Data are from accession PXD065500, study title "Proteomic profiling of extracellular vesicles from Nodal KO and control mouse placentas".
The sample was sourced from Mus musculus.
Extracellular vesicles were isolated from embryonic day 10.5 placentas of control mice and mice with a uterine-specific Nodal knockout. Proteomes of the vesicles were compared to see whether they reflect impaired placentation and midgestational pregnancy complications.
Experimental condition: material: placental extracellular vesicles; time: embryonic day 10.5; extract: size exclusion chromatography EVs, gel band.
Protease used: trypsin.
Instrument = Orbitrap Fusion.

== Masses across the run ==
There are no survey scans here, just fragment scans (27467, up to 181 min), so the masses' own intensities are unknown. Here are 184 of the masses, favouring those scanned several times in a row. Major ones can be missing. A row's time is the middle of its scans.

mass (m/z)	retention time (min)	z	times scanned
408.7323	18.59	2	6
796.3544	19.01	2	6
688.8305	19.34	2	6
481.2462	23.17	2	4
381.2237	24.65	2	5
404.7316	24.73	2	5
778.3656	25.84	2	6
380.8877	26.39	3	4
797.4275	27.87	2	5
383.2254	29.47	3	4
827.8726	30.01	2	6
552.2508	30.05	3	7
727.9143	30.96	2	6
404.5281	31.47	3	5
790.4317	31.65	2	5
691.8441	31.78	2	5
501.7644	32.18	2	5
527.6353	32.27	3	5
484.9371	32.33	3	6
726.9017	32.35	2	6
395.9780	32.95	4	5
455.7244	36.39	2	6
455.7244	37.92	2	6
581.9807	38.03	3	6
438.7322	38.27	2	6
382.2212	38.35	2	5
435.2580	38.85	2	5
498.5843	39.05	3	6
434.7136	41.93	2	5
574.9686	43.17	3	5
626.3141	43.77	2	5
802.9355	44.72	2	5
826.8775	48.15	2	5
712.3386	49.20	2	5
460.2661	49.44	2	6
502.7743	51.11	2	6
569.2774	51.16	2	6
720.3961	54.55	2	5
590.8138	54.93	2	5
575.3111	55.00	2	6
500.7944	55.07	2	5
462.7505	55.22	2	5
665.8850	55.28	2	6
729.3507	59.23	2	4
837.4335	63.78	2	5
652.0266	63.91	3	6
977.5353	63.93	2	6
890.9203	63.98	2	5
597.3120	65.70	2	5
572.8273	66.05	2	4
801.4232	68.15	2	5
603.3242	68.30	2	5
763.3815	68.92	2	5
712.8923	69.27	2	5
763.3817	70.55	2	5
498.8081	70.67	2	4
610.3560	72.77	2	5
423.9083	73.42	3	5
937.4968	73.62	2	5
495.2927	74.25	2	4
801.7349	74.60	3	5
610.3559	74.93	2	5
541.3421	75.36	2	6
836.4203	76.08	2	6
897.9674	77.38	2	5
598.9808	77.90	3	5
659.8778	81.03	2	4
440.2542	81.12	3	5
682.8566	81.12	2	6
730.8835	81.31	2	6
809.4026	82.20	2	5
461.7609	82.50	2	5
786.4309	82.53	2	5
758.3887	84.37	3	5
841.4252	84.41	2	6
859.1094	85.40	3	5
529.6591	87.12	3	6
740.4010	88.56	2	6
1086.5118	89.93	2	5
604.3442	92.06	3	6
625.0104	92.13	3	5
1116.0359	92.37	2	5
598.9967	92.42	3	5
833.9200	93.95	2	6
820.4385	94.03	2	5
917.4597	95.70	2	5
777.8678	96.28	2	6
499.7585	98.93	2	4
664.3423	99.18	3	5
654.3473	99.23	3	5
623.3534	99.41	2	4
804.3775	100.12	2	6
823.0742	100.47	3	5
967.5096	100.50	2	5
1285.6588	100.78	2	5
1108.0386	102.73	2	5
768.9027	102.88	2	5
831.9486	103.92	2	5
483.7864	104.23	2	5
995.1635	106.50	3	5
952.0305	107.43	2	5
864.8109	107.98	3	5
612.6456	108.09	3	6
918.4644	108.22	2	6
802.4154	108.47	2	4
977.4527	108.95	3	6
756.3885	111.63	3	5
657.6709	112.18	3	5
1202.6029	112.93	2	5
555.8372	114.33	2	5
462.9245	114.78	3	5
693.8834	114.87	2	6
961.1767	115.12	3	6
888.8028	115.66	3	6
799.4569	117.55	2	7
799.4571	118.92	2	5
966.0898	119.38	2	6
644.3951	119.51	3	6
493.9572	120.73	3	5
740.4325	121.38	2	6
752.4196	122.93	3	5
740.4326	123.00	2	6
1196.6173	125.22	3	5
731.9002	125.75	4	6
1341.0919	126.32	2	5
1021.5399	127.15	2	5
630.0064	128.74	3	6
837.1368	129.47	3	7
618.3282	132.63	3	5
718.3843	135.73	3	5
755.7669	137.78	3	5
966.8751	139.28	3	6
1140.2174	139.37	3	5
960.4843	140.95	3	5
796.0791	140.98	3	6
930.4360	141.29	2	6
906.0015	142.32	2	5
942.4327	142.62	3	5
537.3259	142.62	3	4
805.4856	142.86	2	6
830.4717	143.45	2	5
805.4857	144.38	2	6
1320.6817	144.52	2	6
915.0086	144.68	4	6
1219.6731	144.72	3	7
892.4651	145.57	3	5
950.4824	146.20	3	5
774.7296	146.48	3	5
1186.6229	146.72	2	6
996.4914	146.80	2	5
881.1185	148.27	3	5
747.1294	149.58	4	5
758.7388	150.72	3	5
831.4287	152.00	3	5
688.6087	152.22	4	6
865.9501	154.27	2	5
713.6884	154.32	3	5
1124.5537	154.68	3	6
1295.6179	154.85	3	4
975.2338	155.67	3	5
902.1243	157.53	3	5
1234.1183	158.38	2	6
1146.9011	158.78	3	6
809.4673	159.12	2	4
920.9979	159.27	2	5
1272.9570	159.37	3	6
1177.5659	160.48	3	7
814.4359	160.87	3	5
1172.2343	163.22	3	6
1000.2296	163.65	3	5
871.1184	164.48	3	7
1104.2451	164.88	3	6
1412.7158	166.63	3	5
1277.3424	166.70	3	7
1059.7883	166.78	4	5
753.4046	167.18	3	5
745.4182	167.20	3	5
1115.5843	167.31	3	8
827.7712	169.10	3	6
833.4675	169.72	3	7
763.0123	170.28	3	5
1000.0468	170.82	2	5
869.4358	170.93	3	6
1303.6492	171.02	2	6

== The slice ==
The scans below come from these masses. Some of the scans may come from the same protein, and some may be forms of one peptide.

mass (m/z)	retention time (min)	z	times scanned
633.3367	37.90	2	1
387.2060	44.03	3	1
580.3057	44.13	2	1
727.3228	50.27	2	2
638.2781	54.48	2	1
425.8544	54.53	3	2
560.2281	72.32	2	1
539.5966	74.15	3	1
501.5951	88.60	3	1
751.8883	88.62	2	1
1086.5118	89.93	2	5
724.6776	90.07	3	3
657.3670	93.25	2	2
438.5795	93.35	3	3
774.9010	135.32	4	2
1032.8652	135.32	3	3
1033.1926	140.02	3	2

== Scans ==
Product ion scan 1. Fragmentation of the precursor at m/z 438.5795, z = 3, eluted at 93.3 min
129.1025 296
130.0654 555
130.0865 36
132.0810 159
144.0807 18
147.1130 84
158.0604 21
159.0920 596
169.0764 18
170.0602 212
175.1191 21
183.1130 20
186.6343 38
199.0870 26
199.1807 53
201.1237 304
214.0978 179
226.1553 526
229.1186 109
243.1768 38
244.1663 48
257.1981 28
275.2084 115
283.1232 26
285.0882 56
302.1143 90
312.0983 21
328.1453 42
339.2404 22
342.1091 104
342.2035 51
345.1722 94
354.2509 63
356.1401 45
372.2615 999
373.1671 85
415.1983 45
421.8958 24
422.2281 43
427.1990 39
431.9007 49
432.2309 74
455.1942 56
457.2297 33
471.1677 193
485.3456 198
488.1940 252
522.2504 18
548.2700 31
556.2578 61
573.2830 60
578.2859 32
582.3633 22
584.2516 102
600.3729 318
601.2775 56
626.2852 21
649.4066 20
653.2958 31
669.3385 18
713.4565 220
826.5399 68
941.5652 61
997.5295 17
Top candidate: WWDIIDIPKK, confident
Protein: Alpha-mannosidase 2 (Man2a1, P27046)
Assignments:
  129.1025 y1-18
  130.0865 y1-17
  147.1130 y1
  159.0920 immonium W
  186.6343 y3(2+)
  201.1237 int. DI-28
  226.1553 int. PK
  229.1186 int. DI
  243.1768 y4(2+)
  257.1981 y2-18
  275.2084 y2
  302.1143 int. WD
  339.2404 int. IPK
  342.2035 int. DII
  345.1722 a2
  354.2509 y3-18
  372.2615 y3
  373.1671 b2
  415.1983 int. WDI
  457.2297 int. DIID
  485.3456 y4
  488.1940 b3
  573.2830 a4
  582.3633 y5-18
  600.3729 y5
  601.2775 b4
  713.4565 y6
  826.5399 y7
  941.5652 y8

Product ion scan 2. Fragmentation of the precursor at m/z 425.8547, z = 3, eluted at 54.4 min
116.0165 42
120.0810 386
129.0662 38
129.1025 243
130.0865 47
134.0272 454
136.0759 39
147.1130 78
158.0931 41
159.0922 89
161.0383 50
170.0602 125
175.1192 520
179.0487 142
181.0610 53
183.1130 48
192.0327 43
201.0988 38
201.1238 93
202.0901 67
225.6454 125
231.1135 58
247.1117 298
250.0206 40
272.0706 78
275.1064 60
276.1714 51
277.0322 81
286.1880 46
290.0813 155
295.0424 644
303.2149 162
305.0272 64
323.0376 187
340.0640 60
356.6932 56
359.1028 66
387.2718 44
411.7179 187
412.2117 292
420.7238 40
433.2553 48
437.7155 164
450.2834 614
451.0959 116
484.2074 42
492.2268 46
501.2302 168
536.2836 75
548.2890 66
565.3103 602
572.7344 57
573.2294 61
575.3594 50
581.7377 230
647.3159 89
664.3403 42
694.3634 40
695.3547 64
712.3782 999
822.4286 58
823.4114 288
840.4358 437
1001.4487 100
Top candidate: IC[+58.0055]C[+58.0055]QFDFKR, probable
Protein: Alpha-mannosidase 2 (Man2a1, P27046) (or a close relative)
Assignments:
  120.0810 immonium F
  158.0931 y1-17
  175.1192 y1
  225.6454 y3(2+)
  247.1117 a2
  275.1064 b2
  276.1714 int. FK
  286.1880 y2-17
  290.0813 int. C[+58.0055]Q
  295.0424 int. C[+58.0055]C[+58.0055]-28
  303.2149 y2
  323.0376 int. C[+58.0055]C[+58.0055]
  356.6932 y5(2+)
  411.7179 y6-18(2+)
  412.2117 y6-17(2+)
  420.7238 y6(2+)
  433.2553 y3-17
  450.2834 y3
  451.0959 int. C[+58.0055]C[+58.0055]Q
  492.2268 y7-18(2+)
  501.2302 y7(2+)
  548.2890 y4-17
  565.3103 y4
  572.7344 y8-18(2+)
  573.2294 y8-17(2+)
  581.7377 y8(2+)
  694.3634 y5-18
  695.3547 y5-17
  712.3782 y5
  822.4286 y6-18
  823.4114 y6-17
  840.4358 y6
  1001.4487 y7

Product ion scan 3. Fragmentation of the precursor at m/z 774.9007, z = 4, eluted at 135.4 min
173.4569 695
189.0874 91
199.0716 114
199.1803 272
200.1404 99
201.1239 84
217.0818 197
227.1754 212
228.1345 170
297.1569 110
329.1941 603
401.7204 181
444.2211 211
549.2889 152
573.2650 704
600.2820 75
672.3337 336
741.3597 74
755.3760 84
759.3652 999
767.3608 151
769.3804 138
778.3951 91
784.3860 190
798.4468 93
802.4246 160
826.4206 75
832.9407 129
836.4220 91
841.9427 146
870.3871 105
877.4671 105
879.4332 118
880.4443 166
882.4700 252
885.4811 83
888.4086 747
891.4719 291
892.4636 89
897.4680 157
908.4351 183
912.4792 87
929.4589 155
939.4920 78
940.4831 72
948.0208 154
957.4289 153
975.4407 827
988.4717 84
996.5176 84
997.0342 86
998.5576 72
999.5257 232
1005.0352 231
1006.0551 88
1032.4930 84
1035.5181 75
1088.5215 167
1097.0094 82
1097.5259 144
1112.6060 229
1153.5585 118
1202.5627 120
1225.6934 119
Top candidate: LLAENNEIISNIRDSVINLSESVEDGPR, confident
Protein: Alpha-mannosidase 2 (Man2a1, P27046)
Assignments:
  189.0874 int. SE-28
  199.0716 int. SE-18
  199.1803 a2
  200.1404 int. NI-28
  201.1239 int. IS
  217.0818 int. SE
  227.1754 b2
  228.1345 int. NI
  329.1941 y3
  444.2211 y4
  573.2650 y5
  672.3337 y6
  741.3597 y7-18
  759.3652 y7
  767.3608 b7-17
  784.3860 b7
  832.9407 b15-18(2+)
  841.9427 b15(2+)
  880.4443 b8-17
  882.4700 b16-18(2+)
  888.4086 y8
  891.4719 b16(2+)
  897.4680 b8
  948.0208 b17(2+)
  957.4289 y9-18
  975.4407 y9
  996.5176 b18-17(2+)
  997.0342 b18-17(2+) 13C
  1005.0352 b18(2+)
  1035.5181 y19-17(2+)
  1088.5215 y10
  1202.5627 y11

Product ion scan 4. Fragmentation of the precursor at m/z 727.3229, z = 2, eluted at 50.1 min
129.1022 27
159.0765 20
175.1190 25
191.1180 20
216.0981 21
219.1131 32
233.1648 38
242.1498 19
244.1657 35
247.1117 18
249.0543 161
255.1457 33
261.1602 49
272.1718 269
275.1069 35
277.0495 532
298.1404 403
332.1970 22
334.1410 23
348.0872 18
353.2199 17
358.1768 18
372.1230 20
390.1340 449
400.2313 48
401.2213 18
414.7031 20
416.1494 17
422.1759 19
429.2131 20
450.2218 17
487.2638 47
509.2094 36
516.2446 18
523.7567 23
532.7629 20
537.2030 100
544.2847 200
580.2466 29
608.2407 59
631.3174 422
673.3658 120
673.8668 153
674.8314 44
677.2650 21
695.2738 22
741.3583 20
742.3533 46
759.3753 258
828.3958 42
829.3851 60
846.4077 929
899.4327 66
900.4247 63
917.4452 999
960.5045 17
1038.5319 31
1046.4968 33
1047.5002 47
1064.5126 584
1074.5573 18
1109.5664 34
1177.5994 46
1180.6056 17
Top candidate: DC[+58.0055]LFASQSGSQPR, probable
Protein: Alpha-mannosidase 2 (Man2a1, P27046)
Assignments:
  159.0765 int. AS
  175.1190 y1
  191.1180 int. FA-28
  216.0981 int. SQ
  219.1131 int. FA
  233.1648 int. LF-28
  247.1117 int. C[+58.0055]L-28
  249.0543 a2
  255.1457 y2-17
  261.1602 int. LF
  272.1718 y2
  275.1069 int. C[+58.0055]L
  277.0495 b2
  332.1970 int. LFA
  372.1230 b3-18
  390.1340 b3
  400.2313 y3
  414.7031 y8-18(2+)
  422.1759 int. C[+58.0055]LF
  450.2218 y9-18(2+)
  487.2638 y4
  509.2094 a4
  523.7567 y10-18(2+)
  532.7629 y10(2+)
  537.2030 b4
  544.2847 y5
  580.2466 a5
  608.2407 b5
  631.3174 y6
  677.2650 b6-18
  695.2738 b6
  741.3583 y7-18
  742.3533 y7-17
  759.3753 y7
  828.3958 y8-18
  829.3851 y8-17
  846.4077 y8
  899.4327 y9-18
  900.4247 y9-17
  917.4452 y9
  1046.4968 y10-18
  1064.5126 y10
  1177.5994 y11

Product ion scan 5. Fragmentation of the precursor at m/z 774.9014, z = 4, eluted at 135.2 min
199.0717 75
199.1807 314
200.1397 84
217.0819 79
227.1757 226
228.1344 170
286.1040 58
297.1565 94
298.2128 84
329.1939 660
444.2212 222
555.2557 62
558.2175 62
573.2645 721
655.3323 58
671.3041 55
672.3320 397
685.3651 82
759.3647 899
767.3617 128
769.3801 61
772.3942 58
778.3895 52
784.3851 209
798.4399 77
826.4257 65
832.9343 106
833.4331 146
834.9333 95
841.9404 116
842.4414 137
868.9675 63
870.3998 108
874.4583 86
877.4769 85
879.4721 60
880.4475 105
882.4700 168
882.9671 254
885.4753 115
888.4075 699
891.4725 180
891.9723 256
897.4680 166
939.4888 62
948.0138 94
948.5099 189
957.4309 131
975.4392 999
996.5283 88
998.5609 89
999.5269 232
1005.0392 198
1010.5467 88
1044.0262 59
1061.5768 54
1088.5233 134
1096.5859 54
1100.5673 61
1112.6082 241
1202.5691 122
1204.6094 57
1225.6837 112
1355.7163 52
Same precursor as scan 3 and at about the same time. Recurring here: scan 3's y4, y5, y6, y7, y8, y9, y10 and y11.
Top candidate: LLAENNEIISNIRDSVINLSESVEDGPR, confident
Protein: Alpha-mannosidase 2 (Man2a1, P27046)
Assignments:
  199.0717 int. SE-18
  199.1807 a2
  200.1397 int. NI-28
  217.0819 int. SE
  227.1757 b2
  228.1344 int. NI
  298.2128 b3
  329.1939 y3
  444.2212 y4
  555.2557 y5-18
  573.2645 y5
  672.3320 y6
  759.3647 y7
  767.3617 b7-17
  784.3851 b7
  832.9343 b15-18(2+)
  833.4331 b15-17(2+)
  841.9404 b15(2+)
  842.4414 b15(2+) 13C
  870.3998 y8-18
  880.4475 b8-17
  882.4700 b16-18(2+)
  882.9671 b16-17(2+)
  888.4075 y8
  891.4725 b16(2+)
  891.9723 b16(2+) 13C
  897.4680 b8
  948.0138 b17(2+)
  948.5099 b17(2+) 13C
  957.4309 y9-18
  975.4392 y9
  996.5283 b18-17(2+)
  1005.0392 b18(2+)
  1010.5467 b9
  1044.0262 y19(2+)
  1061.5768 b19(2+)
  1088.5233 y10
  1096.5859 b20-17(2+)
  1100.5673 y20(2+)
  1202.5691 y11

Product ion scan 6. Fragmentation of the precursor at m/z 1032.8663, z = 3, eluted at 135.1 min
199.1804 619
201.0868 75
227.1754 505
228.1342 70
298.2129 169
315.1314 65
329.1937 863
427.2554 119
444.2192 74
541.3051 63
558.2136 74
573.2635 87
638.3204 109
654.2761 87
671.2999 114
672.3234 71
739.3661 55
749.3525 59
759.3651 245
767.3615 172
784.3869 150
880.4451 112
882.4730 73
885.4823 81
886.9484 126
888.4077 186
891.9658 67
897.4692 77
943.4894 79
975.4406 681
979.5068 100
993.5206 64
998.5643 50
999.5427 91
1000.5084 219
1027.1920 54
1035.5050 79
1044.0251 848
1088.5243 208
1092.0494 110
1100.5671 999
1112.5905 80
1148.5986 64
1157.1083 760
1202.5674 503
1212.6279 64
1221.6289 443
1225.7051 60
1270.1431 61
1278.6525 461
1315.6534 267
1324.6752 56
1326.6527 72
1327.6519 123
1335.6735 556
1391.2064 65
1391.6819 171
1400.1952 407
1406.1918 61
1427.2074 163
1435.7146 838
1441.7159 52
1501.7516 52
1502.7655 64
Same neutral mass as scan 5, at another charge and at about the same time. Shared peaks include scan 5's y5, y7, y8, y9, y10, y11, y19(2+) and y20(2+).
Top candidate: LLAENNEIISNIRDSVINLSESVEDGPR, confident
Protein: Alpha-mannosidase 2 (Man2a1, P27046)
Assignments:
  199.1804 a2
  201.0868 int. AE
  227.1754 b2
  228.1342 int. NI
  298.2129 b3
  315.1314 int. AEN
  329.1937 y3
  427.2554 b4
  444.2192 y4
  541.3051 b5
  573.2635 y5
  638.3204 b6-17
  759.3651 y7
  767.3615 b7-17
  784.3869 b7
  880.4451 b8-17
  882.4730 b16-18(2+)
  886.9484 y16(2+)
  888.4077 y8
  897.4692 b8
  943.4894 y17(2+)
  975.4406 y9
  993.5206 b9-17
  1000.5084 y18(2+)
  1027.1920 prec-17(3+)
  1035.5050 y19-17(2+)
  1044.0251 y19(2+)
  1088.5243 y10
  1092.0494 y20-17(2+)
  1100.5671 y20(2+)
  1148.5986 y21-17(2+)
  1157.1083 y21(2+)
  1202.5674 y11
  1212.6279 y22-18(2+)
  1221.6289 y22(2+)
  1270.1431 y23-17(2+)
  1278.6525 y23(2+)
  1315.6534 y12
  1335.6735 y24(2+)
  1391.6819 y25-17(2+)
  1400.1952 y25(2+)
  1427.2074 y26-17(2+)
  1435.7146 y26(2+)
  1501.7516 y14
  1502.7655 y14 13C

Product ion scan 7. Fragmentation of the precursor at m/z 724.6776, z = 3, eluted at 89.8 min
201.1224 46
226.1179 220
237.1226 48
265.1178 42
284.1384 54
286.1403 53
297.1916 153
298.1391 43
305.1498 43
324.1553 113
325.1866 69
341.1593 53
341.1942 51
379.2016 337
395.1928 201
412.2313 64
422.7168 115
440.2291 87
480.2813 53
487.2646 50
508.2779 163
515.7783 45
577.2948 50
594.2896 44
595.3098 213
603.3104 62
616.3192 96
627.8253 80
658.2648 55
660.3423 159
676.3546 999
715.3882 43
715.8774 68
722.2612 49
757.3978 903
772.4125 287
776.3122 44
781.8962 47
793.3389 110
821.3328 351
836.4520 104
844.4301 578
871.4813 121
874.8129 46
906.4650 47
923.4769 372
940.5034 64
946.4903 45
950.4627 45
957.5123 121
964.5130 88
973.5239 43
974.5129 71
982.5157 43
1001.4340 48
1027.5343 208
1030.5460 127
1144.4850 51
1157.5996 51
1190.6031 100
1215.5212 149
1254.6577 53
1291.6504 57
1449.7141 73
Top candidate: YGC[+58.0055]PWGVPPEAISPGNVQSR, probable
Protein: Alpha-mannosidase 2 (Man2a1, P27046)
Assignments:
  201.1224 int. IS
  284.1384 int. PW
  298.1391 int. PEA
  324.1553 int. PPE
  341.1593 int. PWG
  379.2016 y7(2+)
  395.1928 int. PPEA
  422.7168 y8(2+)
  440.2291 int. PWGV
  508.2779 int. PPEAI
  595.3098 int. PPEAIS
  627.8253 y12(2+)
  660.3423 y6
  676.3546 y13(2+)
  722.2612 b6
  757.3978 y7
  793.3389 a7
  821.3328 b7
  844.4301 y8
  940.5034 y9-17
  957.5123 y9
  1144.4850 b10
  1157.5996 y11
  1215.5212 b11
  1254.6577 y12

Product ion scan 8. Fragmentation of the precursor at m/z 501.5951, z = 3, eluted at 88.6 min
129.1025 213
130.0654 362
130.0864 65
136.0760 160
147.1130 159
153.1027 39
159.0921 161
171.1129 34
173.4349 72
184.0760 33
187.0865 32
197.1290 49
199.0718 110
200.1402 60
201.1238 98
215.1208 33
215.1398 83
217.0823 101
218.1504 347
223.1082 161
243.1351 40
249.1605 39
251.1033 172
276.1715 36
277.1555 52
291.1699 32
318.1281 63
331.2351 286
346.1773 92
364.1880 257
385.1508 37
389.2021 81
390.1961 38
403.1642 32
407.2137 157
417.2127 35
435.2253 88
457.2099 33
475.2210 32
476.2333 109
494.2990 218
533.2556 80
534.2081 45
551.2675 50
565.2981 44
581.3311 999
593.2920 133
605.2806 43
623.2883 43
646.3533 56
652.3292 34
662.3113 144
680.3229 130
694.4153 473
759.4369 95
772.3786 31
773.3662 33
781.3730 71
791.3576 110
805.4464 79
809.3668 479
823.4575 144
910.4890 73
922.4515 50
Top candidate: KFMWSEISYLAK, confident
Protein: Alpha-mannosidase 2 (Man2a1, P27046)
Assignments:
  129.1025 y1-18
  130.0864 y1-17
  136.0760 immonium Y
  147.1130 y1
  159.0921 immonium W
  199.0718 int. SE-18
  200.1402 y2-18
  201.1238 y2-17
  215.1398 int. EI-28
  217.0823 int. SE
  218.1504 y2
  223.1082 int. SY-28
  243.1351 int. EI
  249.1605 int. YL-28
  251.1033 int. SY
  276.1715 b2
  277.1555 int. YL
  291.1699 y5(2+)
  318.1281 int. MW
  331.2351 y3
  346.1773 int. ISY-18
  364.1880 int. ISY
  385.1508 int. WSE-18
  389.2021 b3-18
  403.1642 int. WSE
  407.2137 b3
  435.2253 int. SYLA
  494.2990 y4
  534.2081 int. MWSE
  565.2981 a4
  581.3311 y5
  593.2920 b4
  652.3292 a5
  662.3113 b5-18
  680.3229 b5
  694.4153 y6
  781.3730 a6
  791.3576 b6-18
  805.4464 y7-18
  809.3668 b6
  823.4575 y7
  910.4890 y8
  922.4515 b7

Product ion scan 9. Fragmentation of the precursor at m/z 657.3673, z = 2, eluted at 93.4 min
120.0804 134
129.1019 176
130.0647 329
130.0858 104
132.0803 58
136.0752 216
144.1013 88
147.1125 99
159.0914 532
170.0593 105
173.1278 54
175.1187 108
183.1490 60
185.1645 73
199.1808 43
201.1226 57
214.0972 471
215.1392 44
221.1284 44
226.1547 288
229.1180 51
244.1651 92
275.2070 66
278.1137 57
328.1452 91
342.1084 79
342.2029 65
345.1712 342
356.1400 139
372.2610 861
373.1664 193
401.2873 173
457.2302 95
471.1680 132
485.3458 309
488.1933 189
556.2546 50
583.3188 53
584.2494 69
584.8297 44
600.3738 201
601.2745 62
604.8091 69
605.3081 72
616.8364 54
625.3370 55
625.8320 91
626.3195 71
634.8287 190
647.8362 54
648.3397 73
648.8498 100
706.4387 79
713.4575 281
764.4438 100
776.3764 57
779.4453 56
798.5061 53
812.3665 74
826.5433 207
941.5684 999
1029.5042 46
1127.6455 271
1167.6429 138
The same neutral mass as scan 1, in a different charge state and at about the same time. Shared peaks include scan 1's y1, y2, y3, y4, y5, y6, y7 and y8.
Top candidate: WWDIIDIPKK, confident
Protein: Alpha-mannosidase 2 (Man2a1, P27046)
Assignments:
  129.1019 y1-18
  130.0858 y1-17
  147.1125 y1
  159.0914 immonium W
  201.1226 int. DI-28
  226.1547 int. PK
  229.1180 int. DI
  275.2070 y2
  342.2029 int. DII
  345.1712 a2
  372.2610 y3
  373.1664 b2
  457.2302 int. DIID
  485.3458 y4
  488.1933 b3
  600.3738 y5
  601.2745 b4
  648.8498 prec-17(2+)
  713.4575 y6
  826.5433 y7
  941.5684 y8
  1127.6455 y9

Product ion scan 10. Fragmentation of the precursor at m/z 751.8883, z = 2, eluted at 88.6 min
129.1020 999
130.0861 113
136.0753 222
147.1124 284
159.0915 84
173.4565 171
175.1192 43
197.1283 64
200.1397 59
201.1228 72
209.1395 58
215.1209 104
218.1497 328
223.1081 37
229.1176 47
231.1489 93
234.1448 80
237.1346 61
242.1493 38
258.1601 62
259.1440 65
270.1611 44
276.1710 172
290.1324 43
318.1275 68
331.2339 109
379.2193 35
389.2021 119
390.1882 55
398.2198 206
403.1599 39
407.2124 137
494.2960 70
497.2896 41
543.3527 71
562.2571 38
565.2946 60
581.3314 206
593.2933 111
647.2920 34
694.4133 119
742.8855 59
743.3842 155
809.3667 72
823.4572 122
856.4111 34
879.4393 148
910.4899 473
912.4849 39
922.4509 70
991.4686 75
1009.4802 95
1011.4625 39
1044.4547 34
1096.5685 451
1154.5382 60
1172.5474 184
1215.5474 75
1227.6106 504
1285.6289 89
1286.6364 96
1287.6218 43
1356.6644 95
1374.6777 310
Same neutral mass as scan 8, at another charge and at about the same time. The peaks in common include scan 8's y1, y2, y3, y4, y5, y6, y7 and y8.
Top candidate: KFMWSEISYLAK, confident
Protein: Alpha-mannosidase 2 (Man2a1, P27046)
Assignments:
  129.1020 y1-18
  130.0861 y1-17
  136.0753 immonium Y
  147.1124 y1
  159.0915 immonium W
  200.1397 y2-18
  201.1228 y2-17
  218.1497 y2
  258.1601 b2-18
  259.1440 b2-17
  276.1710 b2
  290.1324 int. MW-28
  318.1275 int. MW
  331.2339 y3
  379.2193 a3
  389.2021 b3-18
  390.1882 b3-17
  403.1599 int. WSE
  407.2124 b3
  494.2960 y4
  565.2946 a4
  581.3314 y5
  593.2933 b4
  694.4133 y6
  742.8855 prec-18(2+)
  743.3842 prec-17(2+)
  809.3667 b6
  823.4572 y7
  910.4899 y8
  922.4509 b7
  991.4686 b8-18
  1009.4802 b8
  1096.5685 y9
  1154.5382 b9-18
  1172.5474 b9
  1227.6106 y10
  1285.6289 b10
  1286.6364 b10 13C
  1287.6218 b10 13C2
  1356.6644 b11
  1374.6777 y11

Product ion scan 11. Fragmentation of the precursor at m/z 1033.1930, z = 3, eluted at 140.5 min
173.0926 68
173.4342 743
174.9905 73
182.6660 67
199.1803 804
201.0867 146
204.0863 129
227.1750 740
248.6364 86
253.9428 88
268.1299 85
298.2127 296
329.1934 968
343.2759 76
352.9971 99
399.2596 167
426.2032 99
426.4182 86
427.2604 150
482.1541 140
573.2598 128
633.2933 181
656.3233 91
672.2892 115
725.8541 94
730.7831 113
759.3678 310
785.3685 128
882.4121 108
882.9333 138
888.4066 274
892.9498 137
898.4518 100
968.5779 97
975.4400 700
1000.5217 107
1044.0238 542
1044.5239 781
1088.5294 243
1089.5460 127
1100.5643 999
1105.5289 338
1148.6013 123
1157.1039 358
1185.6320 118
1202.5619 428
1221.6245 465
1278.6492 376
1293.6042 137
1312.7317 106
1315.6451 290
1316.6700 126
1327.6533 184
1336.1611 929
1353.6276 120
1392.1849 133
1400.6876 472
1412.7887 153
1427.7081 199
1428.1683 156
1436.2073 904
Against scan 6, this peptide measures about 0.98 Da heavier. The peaks in common include that scan's y11, y12, y18(2+), y19(2+), y20(2+), y21(2+), y22(2+) and y23(2+). Shifted by that mass, divided by the ion's charge: scan 6's b7 to 785.3685, b8 to 898.4518, y24(2+) to 1336.1611, y25(2+) to 1400.6876, y26(2+) to 1436.2073.
Top candidate: LLAEN(+0.98)NEIISNIRDSVINLSESVEDGPR, probable; LLAENN(+0.98)EIISNIRDSVINLSESVEDGPR, unlikely
These differ only in where the modification sits.
Protein: Alpha-mannosidase 2 (Man2a1, P27046)
Assignments (best match):
  173.0926 int. AE-28
  199.1803 a2
  201.0867 int. AE
  227.1750 b2
  298.2127 b3
  329.1934 y3
  399.2596 a4
  426.2032 y4-18
  427.2604 b4
  573.2598 y5
  656.3233 b6
  759.3678 y7
  785.3685 b7
  888.4066 y8
  898.4518 b8
  975.4400 y9
  1000.5217 y18(2+)
  1044.0238 y19(2+)
  1044.5239 y19(2+) 13C
  1088.5294 y10
  1089.5460 y10 13C
  1100.5643 y20(2+)
  1148.6013 y21-17(2+)
  1157.1039 y21(2+)
  1202.5619 y11
  1221.6245 y22(2+)
  1278.6492 y23(2+)
  1315.6451 y12
  1316.6700 y12 13C
  1336.1611 y24(2+)
  1392.1849 y25-17(2+)
  1400.6876 y25(2+)
  1427.7081 y26-17(2+)
  1436.2073 y26(2+)

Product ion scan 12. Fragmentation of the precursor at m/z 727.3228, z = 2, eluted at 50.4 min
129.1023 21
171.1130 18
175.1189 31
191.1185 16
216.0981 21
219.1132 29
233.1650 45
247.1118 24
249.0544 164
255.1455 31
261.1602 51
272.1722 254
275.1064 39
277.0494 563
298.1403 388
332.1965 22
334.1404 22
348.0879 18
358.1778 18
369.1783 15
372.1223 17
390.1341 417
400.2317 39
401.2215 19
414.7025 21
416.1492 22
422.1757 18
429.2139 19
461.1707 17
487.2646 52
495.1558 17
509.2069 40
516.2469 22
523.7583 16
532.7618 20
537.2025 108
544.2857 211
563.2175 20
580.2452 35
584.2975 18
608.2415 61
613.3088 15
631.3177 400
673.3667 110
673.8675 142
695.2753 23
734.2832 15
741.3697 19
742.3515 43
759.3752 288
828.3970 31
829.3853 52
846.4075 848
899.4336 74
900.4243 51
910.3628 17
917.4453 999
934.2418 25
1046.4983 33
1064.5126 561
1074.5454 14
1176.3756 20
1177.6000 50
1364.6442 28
Same precursor as scan 4 and at about the same time. Recurring here: that scan's y5, y6, y7, y8, y9, y10, y10(2+) and y11.
Top candidate: DC[+58.0055]LFASQSGSQPR, probable
Protein: Alpha-mannosidase 2 (Man2a1, P27046)
Assignments:
  175.1189 y1
  191.1185 int. FA-28
  216.0981 int. SQ
  219.1132 int. FA
  233.1650 int. LF-28
  247.1118 int. C[+58.0055]L-28
  249.0544 a2
  255.1455 y2-17
  261.1602 int. LF
  272.1722 y2
  275.1064 int. C[+58.0055]L
  277.0494 b2
  332.1965 int. LFA
  372.1223 b3-18
  390.1341 b3
  400.2317 y3
  414.7025 y8-18(2+)
  422.1757 int. C[+58.0055]LF
  487.2646 y4
  509.2069 a4
  523.7583 y10-18(2+)
  532.7618 y10(2+)
  537.2025 b4
  544.2857 y5
  580.2452 a5
  608.2415 b5
  613.3088 y6-18
  631.3177 y6
  695.2753 b6
  741.3697 y7-18
  742.3515 y7-17
  759.3752 y7
  828.3970 y8-18
  829.3853 y8-17
  846.4075 y8
  899.4336 y9-18
  900.4243 y9-17
  910.3628 b8
  917.4453 y9
  1046.4983 y10-18
  1064.5126 y10
  1177.6000 y11

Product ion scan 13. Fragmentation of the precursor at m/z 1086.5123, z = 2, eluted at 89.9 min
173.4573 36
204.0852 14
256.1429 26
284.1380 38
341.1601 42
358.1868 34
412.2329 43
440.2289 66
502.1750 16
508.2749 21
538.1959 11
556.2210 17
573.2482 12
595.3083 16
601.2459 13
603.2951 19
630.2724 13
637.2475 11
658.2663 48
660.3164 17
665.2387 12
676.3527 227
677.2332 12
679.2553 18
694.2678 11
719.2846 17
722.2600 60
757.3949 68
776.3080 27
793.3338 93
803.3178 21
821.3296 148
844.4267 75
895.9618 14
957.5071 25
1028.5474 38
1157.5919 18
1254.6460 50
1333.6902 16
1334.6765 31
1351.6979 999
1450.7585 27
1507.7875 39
Same neutral mass as scan 7, at another charge and at about the same time. Shared peaks include scan 7's b6, b7, y7, y8, y9, y11, y12 and y13(2+).
Top candidate: YGC[+58.0055]PWGVPPEAISPGNVQSR, probable
Protein: Alpha-mannosidase 2 (Man2a1, P27046)
Assignments:
  256.1429 int. PW-28
  284.1380 int. PW
  341.1601 int. PWG
  440.2289 int. PWGV
  502.1750 int. GC[+58.0055]PW
  508.2749 int. PPEAI
  595.3083 int. PPEAIS
  637.2475 a5
  665.2387 b5
  676.3527 y13(2+)
  694.2678 a6
  722.2600 b6
  757.3949 y7
  793.3338 a7
  803.3178 b7-18
  821.3296 b7
  844.4267 y8
  895.9618 y17(2+)
  957.5071 y9
  1028.5474 y10
  1157.5919 y11
  1254.6460 y12
  1333.6902 y13-18
  1334.6765 y13-17
  1351.6979 y13
  1450.7585 y14
  1507.7875 y15

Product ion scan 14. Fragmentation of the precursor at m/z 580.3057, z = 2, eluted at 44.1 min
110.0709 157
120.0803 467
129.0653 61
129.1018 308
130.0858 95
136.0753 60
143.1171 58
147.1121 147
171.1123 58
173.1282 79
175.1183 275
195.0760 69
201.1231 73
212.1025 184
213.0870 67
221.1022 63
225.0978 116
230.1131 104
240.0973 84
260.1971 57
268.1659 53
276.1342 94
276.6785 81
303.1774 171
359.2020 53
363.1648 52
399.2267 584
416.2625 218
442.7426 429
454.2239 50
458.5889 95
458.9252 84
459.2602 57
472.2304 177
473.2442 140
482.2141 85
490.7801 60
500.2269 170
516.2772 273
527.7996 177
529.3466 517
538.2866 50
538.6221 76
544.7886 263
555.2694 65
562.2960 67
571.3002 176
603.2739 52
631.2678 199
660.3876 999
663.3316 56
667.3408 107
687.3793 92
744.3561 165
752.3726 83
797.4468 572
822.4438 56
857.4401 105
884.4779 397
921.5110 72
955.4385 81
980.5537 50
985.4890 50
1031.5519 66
Top candidate: AGFSHMLIQR, confident
Protein: Alpha-mannosidase 2 (Man2a1, P27046)
Assignments:
  110.0709 immonium H
  120.0803 immonium F
  129.0653 b2
  175.1183 y1
  225.0978 int. SH
  276.1342 b3
  303.1774 y2
  363.1648 b4
  399.2267 y6(2+)
  416.2625 y3
  442.7426 y7(2+)
  472.2304 a5
  482.2141 b5-18
  500.2269 b5
  516.2772 y8(2+)
  529.3466 y4
  544.7886 y9(2+)
  571.3002 prec-18(2+)
  603.2739 a6
  631.2678 b6
  660.3876 y5
  744.3561 b7
  797.4468 y6
  857.4401 b8
  884.4779 y7
  985.4890 b9
  1031.5519 y8

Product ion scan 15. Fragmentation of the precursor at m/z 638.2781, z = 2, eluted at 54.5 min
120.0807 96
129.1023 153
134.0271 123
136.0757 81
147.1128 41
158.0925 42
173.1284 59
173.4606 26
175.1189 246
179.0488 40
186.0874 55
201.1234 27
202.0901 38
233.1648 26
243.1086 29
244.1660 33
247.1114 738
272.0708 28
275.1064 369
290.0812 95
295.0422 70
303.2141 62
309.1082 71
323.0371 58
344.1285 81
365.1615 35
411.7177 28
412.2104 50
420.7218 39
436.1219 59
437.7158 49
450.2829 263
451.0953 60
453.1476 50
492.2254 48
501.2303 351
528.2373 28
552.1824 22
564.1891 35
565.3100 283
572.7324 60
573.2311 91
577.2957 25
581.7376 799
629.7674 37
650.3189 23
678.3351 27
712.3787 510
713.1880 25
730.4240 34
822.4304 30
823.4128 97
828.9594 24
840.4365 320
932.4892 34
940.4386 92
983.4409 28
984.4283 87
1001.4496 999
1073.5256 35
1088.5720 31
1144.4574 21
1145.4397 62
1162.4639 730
Same neutral mass as scan 2, at another charge and at about the same time. Shared peaks include that scan's y3, y4, y5, y6, y6(2+), y7, y7(2+) and y8(2+).
Top candidate: IC[+58.0055]C[+58.0055]QFDFKR, probable
Protein: Alpha-mannosidase 2 (Man2a1, P27046) (or a close relative)
Assignments:
  120.0807 immonium F
  158.0925 y1-17
  175.1189 y1
  247.1114 a2
  275.1064 b2
  290.0812 int. C[+58.0055]Q
  295.0422 int. C[+58.0055]C[+58.0055]-28
  303.2141 y2
  323.0371 int. C[+58.0055]C[+58.0055]
  411.7177 y6-18(2+)
  412.2104 y6-17(2+)
  420.7218 y6(2+)
  436.1219 b3
  450.2829 y3
  451.0953 int. C[+58.0055]C[+58.0055]Q
  492.2254 y7-18(2+)
  501.2303 y7(2+)
  552.1824 int. C[+58.0055]QFD
  565.3100 y4
  572.7324 y8-18(2+)
  581.7376 y8(2+)
  629.7674 prec-17(2+)
  712.3787 y5
  822.4304 y6-18
  823.4128 y6-17
  840.4365 y6
  983.4409 y7-18
  984.4283 y7-17
  1001.4496 y7
  1144.4574 y8-18
  1145.4397 y8-17
  1162.4639 y8

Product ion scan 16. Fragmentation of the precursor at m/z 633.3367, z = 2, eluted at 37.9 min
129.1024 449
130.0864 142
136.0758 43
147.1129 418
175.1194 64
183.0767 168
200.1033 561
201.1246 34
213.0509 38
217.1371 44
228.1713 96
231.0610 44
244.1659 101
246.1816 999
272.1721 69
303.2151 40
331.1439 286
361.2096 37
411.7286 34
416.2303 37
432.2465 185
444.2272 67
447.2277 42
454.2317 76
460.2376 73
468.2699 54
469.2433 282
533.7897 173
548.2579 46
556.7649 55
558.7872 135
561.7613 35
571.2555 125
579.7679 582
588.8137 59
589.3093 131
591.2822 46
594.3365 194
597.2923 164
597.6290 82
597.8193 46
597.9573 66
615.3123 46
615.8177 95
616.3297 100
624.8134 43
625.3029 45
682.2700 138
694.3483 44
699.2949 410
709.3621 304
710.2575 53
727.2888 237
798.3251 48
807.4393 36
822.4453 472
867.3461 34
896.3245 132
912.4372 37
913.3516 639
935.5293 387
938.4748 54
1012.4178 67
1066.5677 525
Top candidate: AQMLLDQYRK, confident
Protein: Alpha-mannosidase 2 (Man2a1, P27046)
Assignments:
  129.1024 y1-18
  130.0864 y1-17
  136.0758 immonium Y
  147.1129 y1
  183.0767 b2-17
  200.1033 b2
  303.2151 y2
  331.1439 b3
  411.7286 y6(2+)
  416.2303 a4
  444.2272 b4
  468.2699 y7(2+)
  533.7897 y8(2+)
  588.8137 y9-18(2+)
  589.3093 y9-17(2+)
  594.3365 y4
  597.8193 y9(2+)
  709.3621 y5
  822.4453 y6
  935.5293 y7
  1066.5677 y8

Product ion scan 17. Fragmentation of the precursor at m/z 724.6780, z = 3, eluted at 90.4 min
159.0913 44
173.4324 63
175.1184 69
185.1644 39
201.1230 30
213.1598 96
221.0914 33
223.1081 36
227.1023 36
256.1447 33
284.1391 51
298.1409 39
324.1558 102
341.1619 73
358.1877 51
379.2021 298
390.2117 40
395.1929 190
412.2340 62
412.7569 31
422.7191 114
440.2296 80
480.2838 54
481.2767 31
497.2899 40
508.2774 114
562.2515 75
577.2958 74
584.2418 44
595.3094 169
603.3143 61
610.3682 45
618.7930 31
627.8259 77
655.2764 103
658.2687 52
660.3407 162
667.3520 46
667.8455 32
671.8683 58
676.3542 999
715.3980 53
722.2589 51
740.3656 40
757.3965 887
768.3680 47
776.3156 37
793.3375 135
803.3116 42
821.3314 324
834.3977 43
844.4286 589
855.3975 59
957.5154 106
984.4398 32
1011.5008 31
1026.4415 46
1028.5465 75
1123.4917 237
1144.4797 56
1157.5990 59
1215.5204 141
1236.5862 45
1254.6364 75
Same precursor as scan 7. Shared peaks include scan 7's y7(2+), y8, y8(2+), y9, y11, y12, y12(2+) and y13(2+).
Top candidate: YGC[+58.0055]PWGVPPEAISPGNVQSR, probable
Protein: Alpha-mannosidase 2 (Man2a1, P27046)
Assignments:
  159.0913 immonium W
  175.1184 y1
  201.1230 int. IS
  221.0914 b2
  227.1023 int. PE
  256.1447 int. PW-28
  284.1391 int. PW
  298.1409 int. PEA
  324.1558 int. PPE
  341.1619 int. PWG
  379.2021 y7(2+)
  390.2117 y3
  395.1929 int. PPEA
  422.7191 y8(2+)
  440.2296 int. PWGV
  508.2774 int. PPEAI
  595.3094 int. PPEAIS
  603.3143 y5
  627.8259 y12(2+)
  660.3407 y6
  667.3520 y13-18(2+)
  667.8455 y13-17(2+)
  676.3542 y13(2+)
  722.2589 b6
  740.3656 y7-17
  757.3965 y7
  793.3375 a7
  803.3116 b7-18
  821.3314 b7
  844.4286 y8
  957.5154 y9
  1028.5465 y10
  1144.4797 b10
  1157.5990 y11
  1215.5204 b11
  1254.6364 y12

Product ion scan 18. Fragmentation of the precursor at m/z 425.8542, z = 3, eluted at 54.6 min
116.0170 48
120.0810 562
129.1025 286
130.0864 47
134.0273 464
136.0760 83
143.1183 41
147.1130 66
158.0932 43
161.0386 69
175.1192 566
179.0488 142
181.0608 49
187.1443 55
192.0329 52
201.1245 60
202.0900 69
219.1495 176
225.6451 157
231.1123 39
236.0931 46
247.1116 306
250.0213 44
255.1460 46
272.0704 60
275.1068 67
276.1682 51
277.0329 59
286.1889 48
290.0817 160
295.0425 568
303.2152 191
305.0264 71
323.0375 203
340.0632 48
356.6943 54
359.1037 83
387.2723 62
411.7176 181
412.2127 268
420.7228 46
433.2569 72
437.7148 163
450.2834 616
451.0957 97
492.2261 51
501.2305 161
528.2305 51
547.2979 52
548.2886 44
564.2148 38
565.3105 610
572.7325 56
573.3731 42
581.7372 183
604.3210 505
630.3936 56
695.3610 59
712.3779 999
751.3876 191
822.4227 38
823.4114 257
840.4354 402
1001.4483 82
Same neutral mass as scan 15, at another charge and at about the same time. Recurring here: that scan's y3, y4, y5, y6, y6(2+), y7, y7(2+) and y8(2+).
Top candidate: IC[+58.0055]C[+58.0055]QFDFKR, probable
Protein: Alpha-mannosidase 2 (Man2a1, P27046) (or a close relative)
Assignments:
  120.0810 immonium F
  158.0932 y1-17
  175.1192 y1
  225.6451 y3(2+)
  247.1116 a2
  275.1068 b2
  276.1682 int. FK
  286.1889 y2-17
  290.0817 int. C[+58.0055]Q
  295.0425 int. C[+58.0055]C[+58.0055]-28
  303.2152 y2
  323.0375 int. C[+58.0055]C[+58.0055]
  356.6943 y5(2+)
  411.7176 y6-18(2+)
  412.2127 y6-17(2+)
  420.7228 y6(2+)
  433.2569 y3-17
  450.2834 y3
  451.0957 int. C[+58.0055]C[+58.0055]Q
  492.2261 y7-18(2+)
  501.2305 y7(2+)
  547.2979 y4-18
  548.2886 y4-17
  565.3105 y4
  572.7325 y8-18(2+)
  581.7372 y8(2+)
  712.3779 y5
  822.4227 y6-18
  823.4114 y6-17
  840.4354 y6
  1001.4483 y7

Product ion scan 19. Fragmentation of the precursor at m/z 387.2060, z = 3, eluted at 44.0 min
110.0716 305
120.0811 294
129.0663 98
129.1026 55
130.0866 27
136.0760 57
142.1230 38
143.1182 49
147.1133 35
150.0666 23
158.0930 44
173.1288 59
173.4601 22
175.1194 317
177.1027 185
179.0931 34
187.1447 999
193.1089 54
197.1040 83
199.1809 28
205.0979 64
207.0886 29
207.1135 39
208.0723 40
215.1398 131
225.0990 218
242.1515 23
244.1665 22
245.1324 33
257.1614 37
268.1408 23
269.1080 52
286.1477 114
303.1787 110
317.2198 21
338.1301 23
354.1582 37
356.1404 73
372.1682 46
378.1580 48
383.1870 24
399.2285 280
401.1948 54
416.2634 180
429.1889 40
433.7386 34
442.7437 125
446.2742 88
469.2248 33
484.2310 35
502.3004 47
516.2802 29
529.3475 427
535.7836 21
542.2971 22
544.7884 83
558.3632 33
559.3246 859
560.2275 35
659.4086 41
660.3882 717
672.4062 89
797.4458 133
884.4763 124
Same neutral mass as scan 14, at another charge and at about the same time. The peaks in common include scan 14's y4, y5, y6, y6(2+), y7, y7(2+), y8(2+) and y9(2+).
Top candidate: AGFSHMLIQR, confident
Protein: Alpha-mannosidase 2 (Man2a1, P27046)
Assignments:
  110.0716 immonium H
  120.0811 immonium F
  129.0663 b2
  158.0930 y1-17
  175.1194 y1
  177.1027 int. GF-28
  197.1040 int. SH-28
  205.0979 int. GF
  207.0886 int. SH-18
  225.0990 int. SH
  242.1515 int. IQ
  245.1324 int. ML
  269.1080 int. HM
  303.1787 y2
  338.1301 int. SHM-18
  354.1582 int. FSH-18
  356.1404 int. SHM
  372.1682 int. FSH
  399.2285 y6(2+)
  416.2634 y3
  429.1889 int. GFSH
  433.7386 y7-18(2+)
  442.7437 y7(2+)
  469.2248 int. SHML
  516.2802 y8(2+)
  529.3475 y4
  535.7836 y9-18(2+)
  544.7884 y9(2+)
  660.3882 y5
  797.4458 y6
  884.4763 y7

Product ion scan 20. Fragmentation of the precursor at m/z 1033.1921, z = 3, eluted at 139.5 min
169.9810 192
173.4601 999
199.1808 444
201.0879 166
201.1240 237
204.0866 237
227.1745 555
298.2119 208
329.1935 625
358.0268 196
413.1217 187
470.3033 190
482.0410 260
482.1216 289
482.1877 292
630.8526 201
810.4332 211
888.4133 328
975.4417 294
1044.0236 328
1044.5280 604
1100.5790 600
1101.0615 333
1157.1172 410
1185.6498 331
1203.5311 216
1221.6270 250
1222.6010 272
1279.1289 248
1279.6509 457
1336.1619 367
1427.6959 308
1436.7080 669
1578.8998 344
Same precursor as scan 11. A modification may sit on another residue here, which would move the fragments between the two sites. Recurring here: that scan's y3, y8, y9, y19(2+), y20(2+), y21(2+), y22(2+) and y24(2+).
Top candidate: LLAENN(+0.98)EIISNIRDSVINLSESVEDGPR, likely; LLAEN(+0.98)NEIISNIRDSVINLSESVEDGPR, unlikely; LLAENNEIISNIRDSVIN(+0.98)LSESVEDGPR, unlikely
These differ only in where the modification sits.
Protein: Alpha-mannosidase 2 (Man2a1, P27046)
Assignments (best match):
  199.1808 a2
  201.0879 int. AE
  201.1240 int. IS
  227.1745 b2
  298.2119 b3
  329.1935 y3
  888.4133 y8
  975.4417 y9
  1044.0236 y19(2+)
  1044.5280 y19(2+) 13C
  1100.5790 y20(2+)
  1157.1172 y21(2+)
  1221.6270 y22(2+)
  1279.1289 y23(2+)
  1279.6509 y23(2+) 13C
  1336.1619 y24(2+)
  1427.6959 y26-17(2+)

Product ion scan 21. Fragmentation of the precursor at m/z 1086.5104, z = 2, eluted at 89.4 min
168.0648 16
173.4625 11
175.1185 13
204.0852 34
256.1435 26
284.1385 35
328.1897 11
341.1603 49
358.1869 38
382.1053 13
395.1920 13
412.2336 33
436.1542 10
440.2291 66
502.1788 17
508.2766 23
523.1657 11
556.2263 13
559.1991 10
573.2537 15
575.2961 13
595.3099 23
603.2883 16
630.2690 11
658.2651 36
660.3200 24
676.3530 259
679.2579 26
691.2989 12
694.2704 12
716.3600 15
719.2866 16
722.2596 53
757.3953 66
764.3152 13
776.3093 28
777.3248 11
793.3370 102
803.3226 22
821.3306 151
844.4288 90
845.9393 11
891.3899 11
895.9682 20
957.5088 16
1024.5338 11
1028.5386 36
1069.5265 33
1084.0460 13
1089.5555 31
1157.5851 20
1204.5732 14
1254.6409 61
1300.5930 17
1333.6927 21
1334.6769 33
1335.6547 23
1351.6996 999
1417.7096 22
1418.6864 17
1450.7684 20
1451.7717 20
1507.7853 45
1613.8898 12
The same precursor as scan 13. Shared peaks include that scan's y10, y11, y12, y13, y13(2+), y14, y15 and y17(2+).
Top candidate: YGC[+58.0055]PWGVPPEAISPGNVQSR, probable
Protein: Alpha-mannosidase 2 (Man2a1, P27046)
Assignments:
  175.1185 y1
  256.1435 int. PW-28
  284.1385 int. PW
  341.1603 int. PWG
  382.1053 b3
  395.1920 int. PPEA
  440.2291 int. PWGV
  502.1788 int. GC[+58.0055]PW
  508.2766 int. PPEAI
  595.3099 int. PPEAIS
  676.3530 y13(2+)
  694.2704 a6
  722.2596 b6
  757.3953 y7
  793.3370 a7
  803.3226 b7-18
  821.3306 b7
  844.4288 y8
  895.9682 y17(2+)
  957.5088 y9
  1028.5386 y10
  1157.5851 y11
  1254.6409 y12
  1333.6927 y13-18
  1334.6769 y13-17
  1351.6996 y13
  1450.7684 y14
  1451.7717 y14 13C
  1507.7853 y15

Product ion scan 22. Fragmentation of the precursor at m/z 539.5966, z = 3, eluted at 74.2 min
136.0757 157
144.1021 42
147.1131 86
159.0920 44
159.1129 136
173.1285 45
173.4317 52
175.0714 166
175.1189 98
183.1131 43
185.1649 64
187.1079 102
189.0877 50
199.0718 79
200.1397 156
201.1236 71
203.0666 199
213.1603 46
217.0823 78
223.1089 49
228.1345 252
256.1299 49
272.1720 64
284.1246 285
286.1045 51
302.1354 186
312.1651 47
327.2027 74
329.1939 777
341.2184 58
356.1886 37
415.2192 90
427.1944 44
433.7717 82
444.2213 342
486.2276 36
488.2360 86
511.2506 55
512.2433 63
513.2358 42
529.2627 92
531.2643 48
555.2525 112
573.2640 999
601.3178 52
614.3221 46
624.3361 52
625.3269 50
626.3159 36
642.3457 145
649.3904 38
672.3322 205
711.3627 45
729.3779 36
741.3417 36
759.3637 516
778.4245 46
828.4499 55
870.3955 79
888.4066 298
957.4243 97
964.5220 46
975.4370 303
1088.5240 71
Relative to scan 3, the neutral mass is about 1479.81 Da lighter. The peaks in common include that scan's y3, y4, y5, y6, y7, y8, y9 and y10.
Top candidate: DSVINLSESVEDGPR, confident
Protein: Alpha-mannosidase 2 (Man2a1, P27046)
Assignments:
  159.1129 int. SV-28
  173.1285 int. LS-28
  175.0714 a2
  175.1189 y1
  183.1131 int. LS-18
  185.1649 int. VI-28
  187.1079 int. SV
  189.0877 int. SE-28
  199.0718 int. SE-18
  200.1397 int. IN-28
  201.1236 int. LS
  203.0666 b2
  213.1603 int. VI
  217.0823 int. SE
  228.1345 int. IN
  272.1720 y2
  284.1246 b3-18
  302.1354 b3
  312.1651 y3-17
  327.2027 int. VIN
  329.1939 y3
  341.2184 int. INL
  415.2192 b4
  427.1944 y4-17
  444.2213 y4
  511.2506 b5-18
  529.2627 b5
  555.2525 y5-18
  573.2640 y5
  624.3361 b6-18
  642.3457 b6
  672.3322 y6
  711.3627 b7-18
  729.3779 b7
  759.3637 y7
  870.3955 y8-18
  888.4066 y8
  957.4243 y9-18
  975.4370 y9
  1088.5240 y10

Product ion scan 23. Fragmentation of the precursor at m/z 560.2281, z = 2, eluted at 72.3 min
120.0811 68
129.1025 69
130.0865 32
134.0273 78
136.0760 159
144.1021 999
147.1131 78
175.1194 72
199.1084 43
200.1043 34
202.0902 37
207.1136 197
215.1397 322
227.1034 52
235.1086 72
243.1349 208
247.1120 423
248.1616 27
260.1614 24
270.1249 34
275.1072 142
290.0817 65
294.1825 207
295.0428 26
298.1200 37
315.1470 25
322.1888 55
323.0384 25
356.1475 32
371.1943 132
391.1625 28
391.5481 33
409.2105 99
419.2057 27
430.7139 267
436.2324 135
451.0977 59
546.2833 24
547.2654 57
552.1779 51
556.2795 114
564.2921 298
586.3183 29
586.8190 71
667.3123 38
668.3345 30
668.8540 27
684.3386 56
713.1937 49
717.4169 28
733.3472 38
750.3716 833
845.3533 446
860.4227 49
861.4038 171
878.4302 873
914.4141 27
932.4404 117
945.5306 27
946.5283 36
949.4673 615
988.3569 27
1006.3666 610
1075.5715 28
Against scan 18, this peptide measures about 156.10 Da lighter. The peaks in common include that scan's b2. Moved by the same mass: that scan's y2 to 147.1131 (y1 here), y3 to 294.1825 (y2 here), y4 to 409.2105 (y3 here), y5 to 556.2795 (y4 here), y6 to 684.3386 (y5 here).
Top candidate: IC[+58.0055]C[+58.0055]QFDFK, probable
Protein: Alpha-mannosidase 2 (Man2a1, P27046) (or a close relative)
Assignments:
  120.0811 immonium F
  129.1025 y1-18
  130.0865 y1-17
  147.1131 y1
  247.1120 a2
  275.1072 b2
  294.1825 y2
  391.1625 int. QFD
  409.2105 y3
  451.0977 int. C[+58.0055]C[+58.0055]Q
  552.1779 int. C[+58.0055]QFD
  556.2795 y4
  667.3123 y5-17
  684.3386 y5
  845.3533 y6
  988.3569 y7-18
  1006.3666 y7

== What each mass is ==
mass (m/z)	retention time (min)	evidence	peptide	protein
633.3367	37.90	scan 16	AQMLLDQYRK	Man2a1
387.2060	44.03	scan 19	AGFSHMLIQR	Man2a1
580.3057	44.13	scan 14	AGFSHMLIQR	Man2a1
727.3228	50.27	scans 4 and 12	DC[+58.0055]LFASQSGSQPR	Man2a1
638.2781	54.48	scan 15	IC[+58.0055]C[+58.0055]QFDFKR	Man2a1 (or a close relative)
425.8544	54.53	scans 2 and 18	IC[+58.0055]C[+58.0055]QFDFKR	Man2a1 (or a close relative)
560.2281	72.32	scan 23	IC[+58.0055]C[+58.0055]QFDFK	Man2a1 (or a close relative)
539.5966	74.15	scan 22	DSVINLSESVEDGPR	Man2a1
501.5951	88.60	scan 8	KFMWSEISYLAK	Man2a1
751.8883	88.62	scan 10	KFMWSEISYLAK	Man2a1
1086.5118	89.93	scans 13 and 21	YGC[+58.0055]PWGVPPEAISPGNVQSR	Man2a1
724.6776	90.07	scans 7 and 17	YGC[+58.0055]PWGVPPEAISPGNVQSR	Man2a1
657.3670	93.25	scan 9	WWDIIDIPKK	Man2a1
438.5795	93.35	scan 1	WWDIIDIPKK	Man2a1
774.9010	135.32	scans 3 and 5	LLAENNEIISNIRDSVINLSESVEDGPR	Man2a1
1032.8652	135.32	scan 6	LLAENNEIISNIRDSVINLSESVEDGPR	Man2a1
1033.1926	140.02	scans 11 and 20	LLAEN(+0.98)NEIISNIRDSVINLSESVEDGPR (site uncertain)	Man2a1

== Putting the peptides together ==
- Scans 1, 2, 3, 4, 5, 6, 7, 8, 9, 10, 11, 12, 13, 14, 15, 16, 17, 18, 19, 20, 21, 22 and 23: 10 peptides of Alpha-mannosidase 2 (Man2a1, P27046). These scans cover residues 61-88, 114-126, 209-230, 303-312, 365-373 and 379-408 of its 1150 residues. 2 of the peptides could also come from a close relative.